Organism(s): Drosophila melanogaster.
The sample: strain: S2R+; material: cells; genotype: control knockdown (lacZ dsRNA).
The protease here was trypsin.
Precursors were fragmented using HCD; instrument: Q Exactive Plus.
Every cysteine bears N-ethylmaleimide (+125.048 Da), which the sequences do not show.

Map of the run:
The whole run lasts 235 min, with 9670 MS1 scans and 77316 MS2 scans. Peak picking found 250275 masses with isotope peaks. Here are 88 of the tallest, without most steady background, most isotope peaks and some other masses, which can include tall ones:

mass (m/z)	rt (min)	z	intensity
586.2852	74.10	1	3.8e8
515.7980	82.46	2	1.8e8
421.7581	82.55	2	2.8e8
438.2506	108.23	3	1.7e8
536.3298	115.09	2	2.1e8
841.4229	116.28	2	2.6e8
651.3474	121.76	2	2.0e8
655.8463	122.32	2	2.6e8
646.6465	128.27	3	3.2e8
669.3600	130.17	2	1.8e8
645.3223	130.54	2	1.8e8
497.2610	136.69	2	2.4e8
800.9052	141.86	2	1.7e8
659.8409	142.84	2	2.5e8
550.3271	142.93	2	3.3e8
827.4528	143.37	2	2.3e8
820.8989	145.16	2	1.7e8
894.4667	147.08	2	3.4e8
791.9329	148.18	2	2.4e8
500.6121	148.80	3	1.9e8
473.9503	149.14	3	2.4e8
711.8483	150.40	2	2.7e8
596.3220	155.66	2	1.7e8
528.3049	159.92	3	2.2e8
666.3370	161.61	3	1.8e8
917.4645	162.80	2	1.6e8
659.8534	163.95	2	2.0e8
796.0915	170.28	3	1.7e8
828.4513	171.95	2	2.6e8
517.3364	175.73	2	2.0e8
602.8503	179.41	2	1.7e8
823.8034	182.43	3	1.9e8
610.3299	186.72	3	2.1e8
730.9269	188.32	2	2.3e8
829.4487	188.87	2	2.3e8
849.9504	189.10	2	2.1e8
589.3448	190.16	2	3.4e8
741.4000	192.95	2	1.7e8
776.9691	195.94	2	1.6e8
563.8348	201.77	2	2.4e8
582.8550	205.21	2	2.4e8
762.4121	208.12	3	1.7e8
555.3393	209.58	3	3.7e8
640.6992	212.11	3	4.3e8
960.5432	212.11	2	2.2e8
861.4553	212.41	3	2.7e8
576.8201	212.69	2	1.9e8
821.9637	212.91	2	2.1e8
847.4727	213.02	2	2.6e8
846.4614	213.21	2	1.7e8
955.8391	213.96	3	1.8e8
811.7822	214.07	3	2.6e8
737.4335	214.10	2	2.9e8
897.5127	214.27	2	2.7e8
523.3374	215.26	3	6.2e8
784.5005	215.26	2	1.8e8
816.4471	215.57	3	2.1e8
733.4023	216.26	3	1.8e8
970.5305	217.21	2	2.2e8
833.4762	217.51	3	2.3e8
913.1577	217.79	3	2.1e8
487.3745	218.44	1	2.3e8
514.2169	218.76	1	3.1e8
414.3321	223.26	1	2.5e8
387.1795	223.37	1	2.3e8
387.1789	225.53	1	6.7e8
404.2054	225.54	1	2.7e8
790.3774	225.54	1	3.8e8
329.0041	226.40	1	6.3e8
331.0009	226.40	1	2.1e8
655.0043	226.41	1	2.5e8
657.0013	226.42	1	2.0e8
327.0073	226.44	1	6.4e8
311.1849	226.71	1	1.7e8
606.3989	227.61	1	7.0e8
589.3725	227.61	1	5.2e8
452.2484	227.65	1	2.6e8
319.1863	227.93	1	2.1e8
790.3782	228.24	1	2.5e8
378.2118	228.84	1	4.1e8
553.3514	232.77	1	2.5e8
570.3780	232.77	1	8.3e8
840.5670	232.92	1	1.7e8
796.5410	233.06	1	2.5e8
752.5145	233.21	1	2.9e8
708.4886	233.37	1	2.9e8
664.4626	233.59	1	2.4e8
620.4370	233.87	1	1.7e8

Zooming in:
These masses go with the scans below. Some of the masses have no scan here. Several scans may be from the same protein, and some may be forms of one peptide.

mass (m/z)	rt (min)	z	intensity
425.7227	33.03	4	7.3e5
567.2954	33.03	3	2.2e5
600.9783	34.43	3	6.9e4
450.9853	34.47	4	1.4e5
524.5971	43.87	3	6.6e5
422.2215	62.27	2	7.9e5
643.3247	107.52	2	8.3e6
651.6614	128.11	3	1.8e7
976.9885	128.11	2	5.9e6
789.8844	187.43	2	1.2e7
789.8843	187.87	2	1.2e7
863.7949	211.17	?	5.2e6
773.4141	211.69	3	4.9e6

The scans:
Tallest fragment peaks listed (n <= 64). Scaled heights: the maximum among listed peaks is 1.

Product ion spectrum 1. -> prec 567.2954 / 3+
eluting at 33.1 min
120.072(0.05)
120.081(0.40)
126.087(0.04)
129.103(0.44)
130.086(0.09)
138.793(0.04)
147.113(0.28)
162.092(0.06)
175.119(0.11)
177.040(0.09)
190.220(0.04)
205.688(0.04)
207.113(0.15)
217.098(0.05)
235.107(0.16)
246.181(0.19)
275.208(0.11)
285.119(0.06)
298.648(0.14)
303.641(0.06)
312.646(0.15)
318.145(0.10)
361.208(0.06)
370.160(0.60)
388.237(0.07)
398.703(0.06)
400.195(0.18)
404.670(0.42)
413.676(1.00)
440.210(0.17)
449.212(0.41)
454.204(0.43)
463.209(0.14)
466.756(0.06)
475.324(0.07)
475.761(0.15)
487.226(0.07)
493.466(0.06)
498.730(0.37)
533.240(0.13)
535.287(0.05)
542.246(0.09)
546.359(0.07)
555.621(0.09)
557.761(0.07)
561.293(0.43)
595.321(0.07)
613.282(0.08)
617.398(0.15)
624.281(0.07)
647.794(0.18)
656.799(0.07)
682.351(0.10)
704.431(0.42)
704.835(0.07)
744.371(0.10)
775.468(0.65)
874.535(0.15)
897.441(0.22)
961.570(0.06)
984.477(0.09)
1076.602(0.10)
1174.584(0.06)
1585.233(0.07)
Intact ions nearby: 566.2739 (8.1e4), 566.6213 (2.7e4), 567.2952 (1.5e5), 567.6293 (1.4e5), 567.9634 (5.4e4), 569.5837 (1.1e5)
Annotation:
147.113: y1
275.208: y2
475.324: y4
546.359: y5
617.398: y6
704.431: y7
775.468: y8
388.237: y8²⁺
874.535: y9
961.570: y10
1076.602: y11
400.195: b3
487.226: b4
624.281: b5
312.646: b5²⁺
370.160: b6²⁺
413.676: b7²⁺
463.209: b8²⁺
498.730: b9²⁺
542.246: b10²⁺
613.282: b12²⁺
656.799: b13²⁺
129.103: y1-H2O
130.086: y1-NH3
303.641: b5-H2O²⁺
404.670: b7-H2O²⁺
454.204: b8-H2O²⁺
533.240: b10-H2O²⁺
647.794: b13-H2O²⁺
561.293: precursor-H2O³⁺
Best match: RQDSHDSVASAASLKK (99%)
Source protein: ABC-type glutathione-S-conjugate transporter (MRP, Q8T9C5)
Further peaks fit a co-eluting peptide: FSTNSPHDVK, charge 2, m/z 566.27; its peaks: b2 235.107, y2 246.181, y3 361.208, y5 595.321, y6 682.351, y8 897.441, y9 984.477

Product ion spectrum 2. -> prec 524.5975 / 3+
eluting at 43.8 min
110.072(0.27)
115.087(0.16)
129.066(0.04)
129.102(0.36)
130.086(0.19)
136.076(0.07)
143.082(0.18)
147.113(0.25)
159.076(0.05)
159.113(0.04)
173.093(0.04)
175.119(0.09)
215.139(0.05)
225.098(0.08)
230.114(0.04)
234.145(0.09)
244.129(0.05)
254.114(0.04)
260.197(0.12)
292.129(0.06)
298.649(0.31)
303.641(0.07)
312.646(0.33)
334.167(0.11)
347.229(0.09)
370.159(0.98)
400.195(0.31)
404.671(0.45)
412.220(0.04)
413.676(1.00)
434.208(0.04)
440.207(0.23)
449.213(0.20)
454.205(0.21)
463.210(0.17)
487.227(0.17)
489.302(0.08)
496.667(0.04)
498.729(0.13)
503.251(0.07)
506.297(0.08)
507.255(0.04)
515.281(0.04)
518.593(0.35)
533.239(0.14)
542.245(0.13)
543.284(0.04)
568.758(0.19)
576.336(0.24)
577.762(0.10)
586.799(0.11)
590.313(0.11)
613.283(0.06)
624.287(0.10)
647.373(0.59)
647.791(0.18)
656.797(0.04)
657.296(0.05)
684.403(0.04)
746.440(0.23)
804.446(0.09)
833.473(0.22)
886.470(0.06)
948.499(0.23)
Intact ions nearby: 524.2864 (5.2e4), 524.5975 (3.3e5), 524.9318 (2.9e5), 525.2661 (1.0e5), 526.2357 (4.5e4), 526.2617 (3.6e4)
Against scan 1, the neutral mass is about 128.09 Da lighter. Recurring here: scan 1's b6²⁺, b7²⁺, b8²⁺, b9²⁺, b10²⁺, b12²⁺, b13²⁺ and y1. Moved by the same mass: that scan's y4 to 347.229 (y3 here), y6 to 489.302 (y5 here), y7 to 576.336 (y6 here), y8 to 647.373 (y7 here), y9 to 746.440 (y8 here).
Annotation:
147.113: y1
260.197: y2
347.229: y3
489.302: y5
576.336: y6
647.373: y7
746.440: y8
833.473: y9
948.499: y10
543.284: y11²⁺
586.799: y12²⁺
400.195: b3
487.227: b4
624.287: b5
312.646: b5²⁺
370.159: b6²⁺
413.676: b7²⁺
463.210: b8²⁺
498.729: b9²⁺
542.245: b10²⁺
577.762: b11²⁺
613.283: b12²⁺
656.797: b13²⁺
129.102: y1-H2O
130.086: y1-NH3
303.641: b5-H2O²⁺
404.671: b7-H2O²⁺
454.205: b8-H2O²⁺
533.239: b10-H2O²⁺
568.758: b11-H2O²⁺
647.791: b13-H2O²⁺
518.593: precursor-H2O³⁺
115.087: int(AA-CO)
143.082: int(AA)
159.076: int(AS)
225.098: int(SH)
230.114: int(ASA)
110.072: imm. H
657.296: b13²⁺ iso1
Best match: RQDSHDSVASAASLK (99%)
Source protein: ABC-type glutathione-S-conjugate transporter (MRP, Q8T9C5)

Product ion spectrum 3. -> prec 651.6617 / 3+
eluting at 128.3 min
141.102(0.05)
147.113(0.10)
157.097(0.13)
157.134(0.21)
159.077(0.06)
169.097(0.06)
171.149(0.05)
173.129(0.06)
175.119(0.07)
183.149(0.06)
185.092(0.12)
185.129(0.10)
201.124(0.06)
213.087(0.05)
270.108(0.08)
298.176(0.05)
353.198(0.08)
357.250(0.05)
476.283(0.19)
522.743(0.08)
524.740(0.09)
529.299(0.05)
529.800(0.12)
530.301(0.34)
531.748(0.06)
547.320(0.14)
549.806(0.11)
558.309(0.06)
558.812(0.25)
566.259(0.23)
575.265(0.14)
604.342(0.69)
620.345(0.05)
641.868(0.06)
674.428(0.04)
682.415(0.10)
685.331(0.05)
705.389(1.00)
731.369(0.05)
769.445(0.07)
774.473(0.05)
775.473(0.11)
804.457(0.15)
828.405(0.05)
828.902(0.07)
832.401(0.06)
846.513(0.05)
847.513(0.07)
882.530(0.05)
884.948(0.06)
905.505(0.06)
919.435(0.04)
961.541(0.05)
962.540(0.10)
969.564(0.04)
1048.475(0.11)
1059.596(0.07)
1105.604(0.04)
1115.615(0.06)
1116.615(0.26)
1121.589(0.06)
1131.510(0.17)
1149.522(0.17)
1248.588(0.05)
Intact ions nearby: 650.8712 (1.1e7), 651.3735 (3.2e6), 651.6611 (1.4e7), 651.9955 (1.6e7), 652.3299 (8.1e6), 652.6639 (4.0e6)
Annotation:
175.119: y1
476.283: y4
547.320: y5
604.342: y6
705.389: y7
353.198: y7²⁺
804.457: y8
905.505: y9
1121.589: y11
828.405: y15²⁺
884.948: y16²⁺
185.092: b2
298.176: b3
685.331: b6
832.401: b7
919.435: b8
1048.475: b9
524.740: b9²⁺
1149.522: b10
575.265: b10²⁺
1248.588: b11
1131.510: b10-H2O
566.259: b10-H2O²⁺
157.097: a2
159.077: int(TG)
173.129: int(TV-CO)
201.124: int(TV)
828.902: y15²⁺ iso1
Best match: SPIYSHFSETVTGASTIR (99%)
Source protein: ABC-type glutathione-S-conjugate transporter (MRP, Q8T9C5)

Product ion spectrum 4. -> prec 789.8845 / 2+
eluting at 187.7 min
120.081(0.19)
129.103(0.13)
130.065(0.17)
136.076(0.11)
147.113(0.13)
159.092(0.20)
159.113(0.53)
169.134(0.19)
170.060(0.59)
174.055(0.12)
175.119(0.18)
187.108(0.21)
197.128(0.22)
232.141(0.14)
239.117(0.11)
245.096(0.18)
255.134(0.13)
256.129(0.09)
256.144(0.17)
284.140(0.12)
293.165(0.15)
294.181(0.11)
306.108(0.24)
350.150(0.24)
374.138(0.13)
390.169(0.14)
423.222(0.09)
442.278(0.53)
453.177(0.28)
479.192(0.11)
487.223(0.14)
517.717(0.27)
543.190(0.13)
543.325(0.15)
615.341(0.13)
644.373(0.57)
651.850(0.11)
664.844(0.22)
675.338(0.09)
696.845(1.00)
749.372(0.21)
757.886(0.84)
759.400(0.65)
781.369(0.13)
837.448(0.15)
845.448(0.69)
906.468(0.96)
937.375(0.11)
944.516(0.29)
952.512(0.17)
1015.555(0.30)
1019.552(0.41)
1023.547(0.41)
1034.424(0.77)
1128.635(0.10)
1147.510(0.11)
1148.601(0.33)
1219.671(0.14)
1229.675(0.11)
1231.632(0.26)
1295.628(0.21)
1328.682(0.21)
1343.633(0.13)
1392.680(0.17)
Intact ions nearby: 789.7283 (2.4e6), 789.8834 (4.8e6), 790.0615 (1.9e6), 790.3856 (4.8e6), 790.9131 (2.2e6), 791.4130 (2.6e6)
Annotation:
175.119: y1
232.141: y2
442.278: y4
543.325: y5
644.373: y6
759.400: y7
906.468: y8
1019.552: y9
1148.601: y10
1295.628: y11
1392.680: y12
696.845: y12²⁺
284.140: b2
1231.632: y11-CH4SO
1328.682: y12-CH4SO
664.844: y12-CH4SO²⁺
256.144: a2
757.886: precursor-CH4SO²⁺
781.369: precursor-NH3²⁺
374.138: int(PM(ox)E)
390.169: int(M(ox)EL)
487.223: int(PM(ox)EL)
120.081: imm. F
159.092: imm. W
Best match: WPM(ox)ELFDTTPLGR (99%)
Source protein: ABC-type glutathione-S-conjugate transporter (MRP, Q8T9C5)

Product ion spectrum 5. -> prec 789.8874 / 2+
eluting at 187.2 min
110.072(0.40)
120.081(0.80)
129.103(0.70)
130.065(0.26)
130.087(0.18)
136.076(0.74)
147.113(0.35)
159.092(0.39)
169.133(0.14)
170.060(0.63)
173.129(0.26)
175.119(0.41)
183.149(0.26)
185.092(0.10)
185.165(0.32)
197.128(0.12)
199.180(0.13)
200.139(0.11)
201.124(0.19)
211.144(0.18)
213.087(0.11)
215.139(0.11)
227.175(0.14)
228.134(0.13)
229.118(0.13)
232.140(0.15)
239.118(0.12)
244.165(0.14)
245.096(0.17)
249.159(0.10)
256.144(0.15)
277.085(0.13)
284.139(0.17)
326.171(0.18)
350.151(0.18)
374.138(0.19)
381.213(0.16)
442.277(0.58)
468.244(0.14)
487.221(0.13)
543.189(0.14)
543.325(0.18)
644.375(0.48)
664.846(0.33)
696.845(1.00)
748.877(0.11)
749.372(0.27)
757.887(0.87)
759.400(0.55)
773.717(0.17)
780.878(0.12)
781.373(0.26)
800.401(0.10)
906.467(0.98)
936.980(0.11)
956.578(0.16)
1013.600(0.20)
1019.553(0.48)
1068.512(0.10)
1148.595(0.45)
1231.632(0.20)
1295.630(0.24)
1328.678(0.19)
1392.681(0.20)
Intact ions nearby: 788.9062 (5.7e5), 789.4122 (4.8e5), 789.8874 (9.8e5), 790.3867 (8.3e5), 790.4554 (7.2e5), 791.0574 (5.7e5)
Same precursor as scan 4. Recurring here: scan 4's y6, y7, y8, y9, y10, y11, y12 and y12²⁺.
Annotation:
175.119: y1
232.140: y2
442.277: y4
543.325: y5
644.375: y6
759.400: y7
906.467: y8
1019.553: y9
1148.595: y10
1295.630: y11
1392.681: y12
696.845: y12²⁺
284.139: b2
1231.632: y11-CH4SO
1328.678: y12-CH4SO
664.846: y12-CH4SO²⁺
256.144: a2
757.887: precursor-CH4SO²⁺
780.878: precursor-H2O²⁺
781.373: precursor-NH3²⁺
183.149: int(PL-CO)
211.144: int(PL)
245.096: int(PM(ox))
277.085: int(M(ox)E)
374.138: int(PM(ox)E)
487.221: int(PM(ox)EL)
120.081: imm. F
159.092: imm. W
Best match: WPM(ox)ELFDTTPLGR (99%)
Source protein: ABC-type glutathione-S-conjugate transporter (MRP, Q8T9C5)

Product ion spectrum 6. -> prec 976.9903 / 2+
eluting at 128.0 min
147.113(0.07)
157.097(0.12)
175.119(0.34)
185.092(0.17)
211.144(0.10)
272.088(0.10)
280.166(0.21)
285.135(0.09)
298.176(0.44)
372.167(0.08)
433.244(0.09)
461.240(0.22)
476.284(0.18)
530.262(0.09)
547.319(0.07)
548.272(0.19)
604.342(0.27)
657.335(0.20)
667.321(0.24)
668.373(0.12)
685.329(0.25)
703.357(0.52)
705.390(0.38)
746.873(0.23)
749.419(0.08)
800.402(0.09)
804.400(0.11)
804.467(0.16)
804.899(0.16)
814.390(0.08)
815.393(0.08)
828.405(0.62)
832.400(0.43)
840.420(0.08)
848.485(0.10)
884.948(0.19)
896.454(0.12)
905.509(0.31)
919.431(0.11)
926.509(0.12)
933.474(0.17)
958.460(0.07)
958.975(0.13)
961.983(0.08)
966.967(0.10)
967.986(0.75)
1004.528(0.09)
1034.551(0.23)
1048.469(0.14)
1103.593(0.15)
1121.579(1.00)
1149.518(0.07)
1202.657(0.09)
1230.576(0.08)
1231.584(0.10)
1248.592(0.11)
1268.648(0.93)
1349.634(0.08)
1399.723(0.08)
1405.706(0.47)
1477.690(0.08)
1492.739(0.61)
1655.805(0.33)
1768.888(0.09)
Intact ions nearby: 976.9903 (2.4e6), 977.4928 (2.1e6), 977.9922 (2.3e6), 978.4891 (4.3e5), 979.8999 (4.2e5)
Same neutral mass as scan 3, in a different charge state and at about the same time. Recurring here: that scan's y4, y5, y6, y7, y9, y11, y15²⁺ and y16²⁺.
Annotation:
175.119: y1
476.284: y4
547.319: y5
604.342: y6
705.390: y7
905.509: y9
1034.551: y10
1121.579: y11
1268.648: y12
1405.706: y13
703.357: y13²⁺
1492.739: y14
746.873: y14²⁺
1655.805: y15
828.405: y15²⁺
1768.888: y16
884.948: y16²⁺
933.474: y17²⁺
185.092: b2
298.176: b3
461.240: b4
548.272: b5
685.329: b6
832.400: b7
919.431: b8
1048.469: b9
1149.518: b10
1248.592: b11
1349.634: b12
1477.690: b14
280.166: b3-H2O
530.262: b5-H2O
667.321: b6-H2O
814.390: b7-H2O
1230.576: b11-H2O
157.097: a2
433.244: a4
657.335: a6
804.400: a7
967.986: precursor-H2O²⁺
211.144: int(PI)
285.135: int(HF)
372.167: int(SHF)
815.393: b7-H2O iso1
1231.584: b11-H2O iso1
Best match: SPIYSHFSETVTGASTIR (99%)
Source protein: ABC-type glutathione-S-conjugate transporter (MRP, Q8T9C5)

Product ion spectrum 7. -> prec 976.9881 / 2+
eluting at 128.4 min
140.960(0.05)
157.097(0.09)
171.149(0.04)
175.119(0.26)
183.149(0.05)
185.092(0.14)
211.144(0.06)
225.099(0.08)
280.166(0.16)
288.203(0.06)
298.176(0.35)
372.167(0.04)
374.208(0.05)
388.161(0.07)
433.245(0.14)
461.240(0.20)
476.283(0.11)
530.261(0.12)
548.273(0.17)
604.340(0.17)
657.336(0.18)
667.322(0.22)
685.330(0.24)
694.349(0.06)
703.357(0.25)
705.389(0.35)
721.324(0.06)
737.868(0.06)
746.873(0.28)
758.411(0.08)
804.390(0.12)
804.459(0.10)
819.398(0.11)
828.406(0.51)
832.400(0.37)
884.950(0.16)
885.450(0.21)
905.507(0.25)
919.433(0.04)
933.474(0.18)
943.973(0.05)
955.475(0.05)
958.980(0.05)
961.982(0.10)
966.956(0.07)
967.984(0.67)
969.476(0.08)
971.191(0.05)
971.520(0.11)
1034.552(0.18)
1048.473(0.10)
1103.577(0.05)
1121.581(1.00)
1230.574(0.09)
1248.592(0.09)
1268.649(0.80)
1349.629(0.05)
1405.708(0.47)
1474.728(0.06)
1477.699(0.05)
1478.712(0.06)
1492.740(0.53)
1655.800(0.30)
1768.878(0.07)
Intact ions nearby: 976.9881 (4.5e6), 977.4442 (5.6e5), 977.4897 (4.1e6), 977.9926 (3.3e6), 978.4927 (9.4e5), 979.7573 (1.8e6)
Same neutral mass as scan 3, in a different charge state and at about the same time. Recurring here: scan 3's y4, y6, y7, y8, y9, y11, y15²⁺ and y16²⁺.
Annotation:
175.119: y1
288.203: y2
476.283: y4
604.340: y6
705.389: y7
804.459: y8
905.507: y9
1034.552: y10
1121.581: y11
1268.649: y12
1405.708: y13
703.357: y13²⁺
1492.740: y14
746.873: y14²⁺
1655.800: y15
828.406: y15²⁺
1768.878: y16
884.950: y16²⁺
933.474: y17²⁺
185.092: b2
298.176: b3
461.240: b4
548.273: b5
685.330: b6
832.400: b7
919.433: b8
1048.473: b9
1248.592: b11
1349.629: b12
1477.699: b14
1103.577: y11-H2O
694.349: y13-H2O²⁺
1474.728: y14-H2O
737.868: y14-H2O²⁺
819.398: y15-H2O²⁺
280.166: b3-H2O
530.261: b5-H2O
667.322: b6-H2O
1230.574: b11-H2O
157.097: a2
433.245: a4
657.336: a6
967.984: precursor-H2O²⁺
183.149: int(PI-CO)
211.144: int(PI)
225.099: int(SH)
372.167: int(SHF)
374.208: int(PIY)
388.161: int(YSH)
885.450: y16²⁺ iso1
1478.712: b14 iso1
Best match: SPIYSHFSETVTGASTIR (99%)
Source protein: ABC-type glutathione-S-conjugate transporter (MRP, Q8T9C5)

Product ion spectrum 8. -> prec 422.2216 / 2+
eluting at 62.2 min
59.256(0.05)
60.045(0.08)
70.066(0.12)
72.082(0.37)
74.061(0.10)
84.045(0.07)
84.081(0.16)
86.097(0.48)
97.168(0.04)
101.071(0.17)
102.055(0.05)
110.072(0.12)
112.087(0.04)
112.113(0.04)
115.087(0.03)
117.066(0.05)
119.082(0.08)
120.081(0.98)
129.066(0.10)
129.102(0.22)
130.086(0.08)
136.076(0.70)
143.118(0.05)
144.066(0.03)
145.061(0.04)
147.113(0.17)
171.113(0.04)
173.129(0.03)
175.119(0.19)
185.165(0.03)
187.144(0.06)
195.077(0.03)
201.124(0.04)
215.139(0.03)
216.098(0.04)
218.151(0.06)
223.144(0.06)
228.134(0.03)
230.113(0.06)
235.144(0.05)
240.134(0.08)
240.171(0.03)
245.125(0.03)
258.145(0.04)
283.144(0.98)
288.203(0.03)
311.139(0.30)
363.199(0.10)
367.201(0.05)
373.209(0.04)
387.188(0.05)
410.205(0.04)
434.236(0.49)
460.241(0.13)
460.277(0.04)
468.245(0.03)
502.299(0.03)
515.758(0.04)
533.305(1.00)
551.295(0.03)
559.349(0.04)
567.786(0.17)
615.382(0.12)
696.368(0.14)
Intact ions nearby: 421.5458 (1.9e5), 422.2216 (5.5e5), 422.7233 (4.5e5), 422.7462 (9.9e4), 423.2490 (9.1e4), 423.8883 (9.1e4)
Annotation:
175.119: y1
363.199: y3
434.236: y4
533.305: y5
696.368: y6
311.139: b2
410.205: b3
245.125: y2-NH3
283.144: a2
143.118: int(VA-CO)
171.113: int(VA)
60.045: imm. S
72.082: imm. V
74.061: imm. T
112.087: imm. R-NH3
120.081: imm. F
136.076: imm. Y
Best match: FYVATSR (99%)
Source protein: ABC-type glutathione-S-conjugate transporter (MRP, Q8T9C5)

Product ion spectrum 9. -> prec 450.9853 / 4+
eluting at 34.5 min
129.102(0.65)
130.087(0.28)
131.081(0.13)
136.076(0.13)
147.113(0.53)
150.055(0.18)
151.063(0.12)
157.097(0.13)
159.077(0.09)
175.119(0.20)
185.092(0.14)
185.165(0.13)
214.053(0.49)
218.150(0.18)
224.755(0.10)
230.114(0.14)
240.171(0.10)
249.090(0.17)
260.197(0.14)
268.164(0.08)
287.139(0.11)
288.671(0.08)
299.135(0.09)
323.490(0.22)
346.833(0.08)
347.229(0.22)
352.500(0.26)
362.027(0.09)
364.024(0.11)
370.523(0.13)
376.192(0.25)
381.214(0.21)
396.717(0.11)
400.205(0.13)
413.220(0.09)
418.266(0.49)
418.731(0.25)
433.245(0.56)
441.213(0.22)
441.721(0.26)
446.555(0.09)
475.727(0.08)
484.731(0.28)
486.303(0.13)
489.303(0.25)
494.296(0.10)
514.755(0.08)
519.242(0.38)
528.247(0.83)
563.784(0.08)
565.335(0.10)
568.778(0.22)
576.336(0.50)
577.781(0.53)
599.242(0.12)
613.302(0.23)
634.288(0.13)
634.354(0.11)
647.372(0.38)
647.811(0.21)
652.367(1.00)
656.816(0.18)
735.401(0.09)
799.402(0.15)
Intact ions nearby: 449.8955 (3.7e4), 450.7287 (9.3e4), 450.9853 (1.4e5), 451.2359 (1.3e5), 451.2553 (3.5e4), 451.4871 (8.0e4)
Against scan 2, the neutral mass is about 229.14 Da heavier. The peaks in common include scan 2's y1, y2, y3, y5, y6 and y7. Shifted by that mass, divided by the ion's charge: that scan's b6²⁺ to 484.731 (b8²⁺ here), b7²⁺ to 528.247 (b9²⁺ here), b8²⁺ to 577.781 (b10²⁺ here), b9²⁺ to 613.302 (b11²⁺ here), b10²⁺ to 656.816 (b12²⁺ here).
Annotation:
147.113: y1
260.197: y2
347.229: y3
418.266: y4
489.303: y5
576.336: y6
288.671: y6²⁺
647.372: y7
484.731: b8²⁺
323.490: b8³⁺
528.247: b9²⁺
352.500: b9³⁺
577.781: b10²⁺
613.302: b11²⁺
656.816: b12²⁺
129.102: y1-H2O
130.087: y1-NH3
475.727: b8-H2O²⁺
519.242: b9-H2O²⁺
568.778: b10-H2O²⁺
647.811: b12-H2O²⁺
131.081: int(AS-CO)
159.077: int(AS)
230.114: int(ASA)
Best match: TKRQDSHDSVASAASLK (99%)
Source protein: ABC-type glutathione-S-conjugate transporter (MRP, Q8T9C5)

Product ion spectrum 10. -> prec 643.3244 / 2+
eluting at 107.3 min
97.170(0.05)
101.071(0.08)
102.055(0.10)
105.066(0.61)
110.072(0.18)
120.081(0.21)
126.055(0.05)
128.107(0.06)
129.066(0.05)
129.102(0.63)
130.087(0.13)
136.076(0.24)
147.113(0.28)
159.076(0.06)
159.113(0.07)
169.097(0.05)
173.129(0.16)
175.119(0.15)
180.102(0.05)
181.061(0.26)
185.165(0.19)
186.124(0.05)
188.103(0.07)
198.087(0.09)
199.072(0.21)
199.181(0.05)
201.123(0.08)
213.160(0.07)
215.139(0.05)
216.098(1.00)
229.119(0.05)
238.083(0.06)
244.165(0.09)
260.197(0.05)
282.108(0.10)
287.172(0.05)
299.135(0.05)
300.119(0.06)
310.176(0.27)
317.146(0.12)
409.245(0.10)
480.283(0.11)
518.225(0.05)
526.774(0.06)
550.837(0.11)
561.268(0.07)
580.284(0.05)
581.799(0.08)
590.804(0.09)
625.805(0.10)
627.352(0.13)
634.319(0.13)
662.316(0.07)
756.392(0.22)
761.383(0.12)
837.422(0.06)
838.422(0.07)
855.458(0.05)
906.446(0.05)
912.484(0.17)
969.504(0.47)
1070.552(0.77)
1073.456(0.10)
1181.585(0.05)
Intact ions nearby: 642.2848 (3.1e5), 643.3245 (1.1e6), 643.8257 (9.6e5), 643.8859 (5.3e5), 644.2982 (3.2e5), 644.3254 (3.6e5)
Annotation:
147.113: y1
310.176: y2
409.245: y3
480.283: y4
627.352: y5
756.392: y6
855.458: y7
912.484: y8
969.504: y9
1070.552: y10
216.098: b2
317.146: b3
129.102: y1-H2O
130.087: y1-NH3
526.774: y10-H2O²⁺
1181.585: y11-NH3
590.804: y11-H2O²⁺
198.087: b2-H2O
199.072: b2-NH3
299.135: b3-H2O
300.119: b3-NH3
188.103: a2
634.319: precursor-H2O²⁺
159.076: int(TG)
201.123: int(VE-CO)
229.119: int(VE)
101.071: imm. Q
102.055: imm. E
120.081: imm. F
136.076: imm. Y
Best match: SQTGGVEFAVYK (99%)
Source protein: ABC-type glutathione-S-conjugate transporter (MRP, Q8T9C5)

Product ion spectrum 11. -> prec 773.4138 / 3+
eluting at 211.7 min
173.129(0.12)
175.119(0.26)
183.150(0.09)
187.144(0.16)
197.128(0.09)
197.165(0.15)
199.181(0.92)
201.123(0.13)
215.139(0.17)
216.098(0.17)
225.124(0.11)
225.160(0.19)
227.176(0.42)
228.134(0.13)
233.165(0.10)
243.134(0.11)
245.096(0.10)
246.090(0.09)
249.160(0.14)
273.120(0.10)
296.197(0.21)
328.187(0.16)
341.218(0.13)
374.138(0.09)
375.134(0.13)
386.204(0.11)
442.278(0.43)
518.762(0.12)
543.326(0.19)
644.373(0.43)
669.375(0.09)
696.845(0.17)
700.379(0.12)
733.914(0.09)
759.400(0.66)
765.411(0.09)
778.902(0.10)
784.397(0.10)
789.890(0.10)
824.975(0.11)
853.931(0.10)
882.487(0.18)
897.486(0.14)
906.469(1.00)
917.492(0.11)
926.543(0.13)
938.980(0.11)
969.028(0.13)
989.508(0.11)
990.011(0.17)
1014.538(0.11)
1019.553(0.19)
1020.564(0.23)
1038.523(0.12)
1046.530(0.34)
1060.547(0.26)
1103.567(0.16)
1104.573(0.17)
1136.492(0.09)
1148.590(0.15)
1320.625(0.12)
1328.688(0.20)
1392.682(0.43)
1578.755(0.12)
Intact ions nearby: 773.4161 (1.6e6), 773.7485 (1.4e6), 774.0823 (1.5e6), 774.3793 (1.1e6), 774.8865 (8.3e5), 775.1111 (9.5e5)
Against scan 5, this peptide measures about 739.46 Da heavier. The peaks in common include scan 5's y5, y6, y7, y8, y9, y10, y12 and y12²⁺.
Annotation:
175.119: y1
442.278: y4
543.326: y5
644.373: y6
759.400: y7
906.469: y8
1019.553: y9
1148.590: y10
1392.682: y12
696.845: y12²⁺
1578.755: y13
789.890: y13²⁺
853.931: y14²⁺
989.508: y17²⁺
1046.530: y18²⁺
227.176: b2
341.218: b3
926.543: b8
938.980: b16²⁺
1328.688: y12-CH4SO
1014.538: y18-CH4SO²⁺
199.181: a2
215.139: int(EL-CO)
216.098: int(NT)
225.124: int(EL-H2O)
228.134: int(LN)
243.134: int(EL)
245.096: int(PM(ox))
273.120: int(NTG)
374.138: int(PM(ox)E)
386.204: int(LNTG)
990.011: y17²⁺ iso1
1020.564: y9 iso1
Best match: LLNTGLKWPM(ox)ELFDTTPLGR (99%)
Source protein: ABC-type glutathione-S-conjugate transporter (MRP, Q8T9C5)

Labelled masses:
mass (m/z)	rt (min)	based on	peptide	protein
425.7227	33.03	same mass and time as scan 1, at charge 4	RQDSHDSVASAASLKK	MRP
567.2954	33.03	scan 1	RQDSHDSVASAASLKK	MRP
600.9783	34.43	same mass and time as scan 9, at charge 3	TKRQDSHDSVASAASLK	MRP
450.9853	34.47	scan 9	TKRQDSHDSVASAASLK	MRP
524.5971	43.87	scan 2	RQDSHDSVASAASLK	MRP
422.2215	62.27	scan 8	FYVATSR	MRP
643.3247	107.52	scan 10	SQTGGVEFAVYK	MRP
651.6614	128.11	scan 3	SPIYSHFSETVTGASTIR	MRP
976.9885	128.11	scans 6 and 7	SPIYSHFSETVTGASTIR	MRP
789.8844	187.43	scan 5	WPM(ox)ELFDTTPLGR	MRP
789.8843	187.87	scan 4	WPM(ox)ELFDTTPLGR	MRP
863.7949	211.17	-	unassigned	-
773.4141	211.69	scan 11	LLNTGLKWPM(ox)ELFDTTPLGR	MRP

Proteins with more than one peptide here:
- Scans 1, 2, 3, 4, 5, 6, 7, 8, 9, 10 and 11: 8 peptides of ABC-type glutathione-S-conjugate transporter (MRP, Q8T9C5). These scans cover residues 938-955, 969-980, 1068-1087, 1148-1154 and 1165-1182 of its 1548 residues.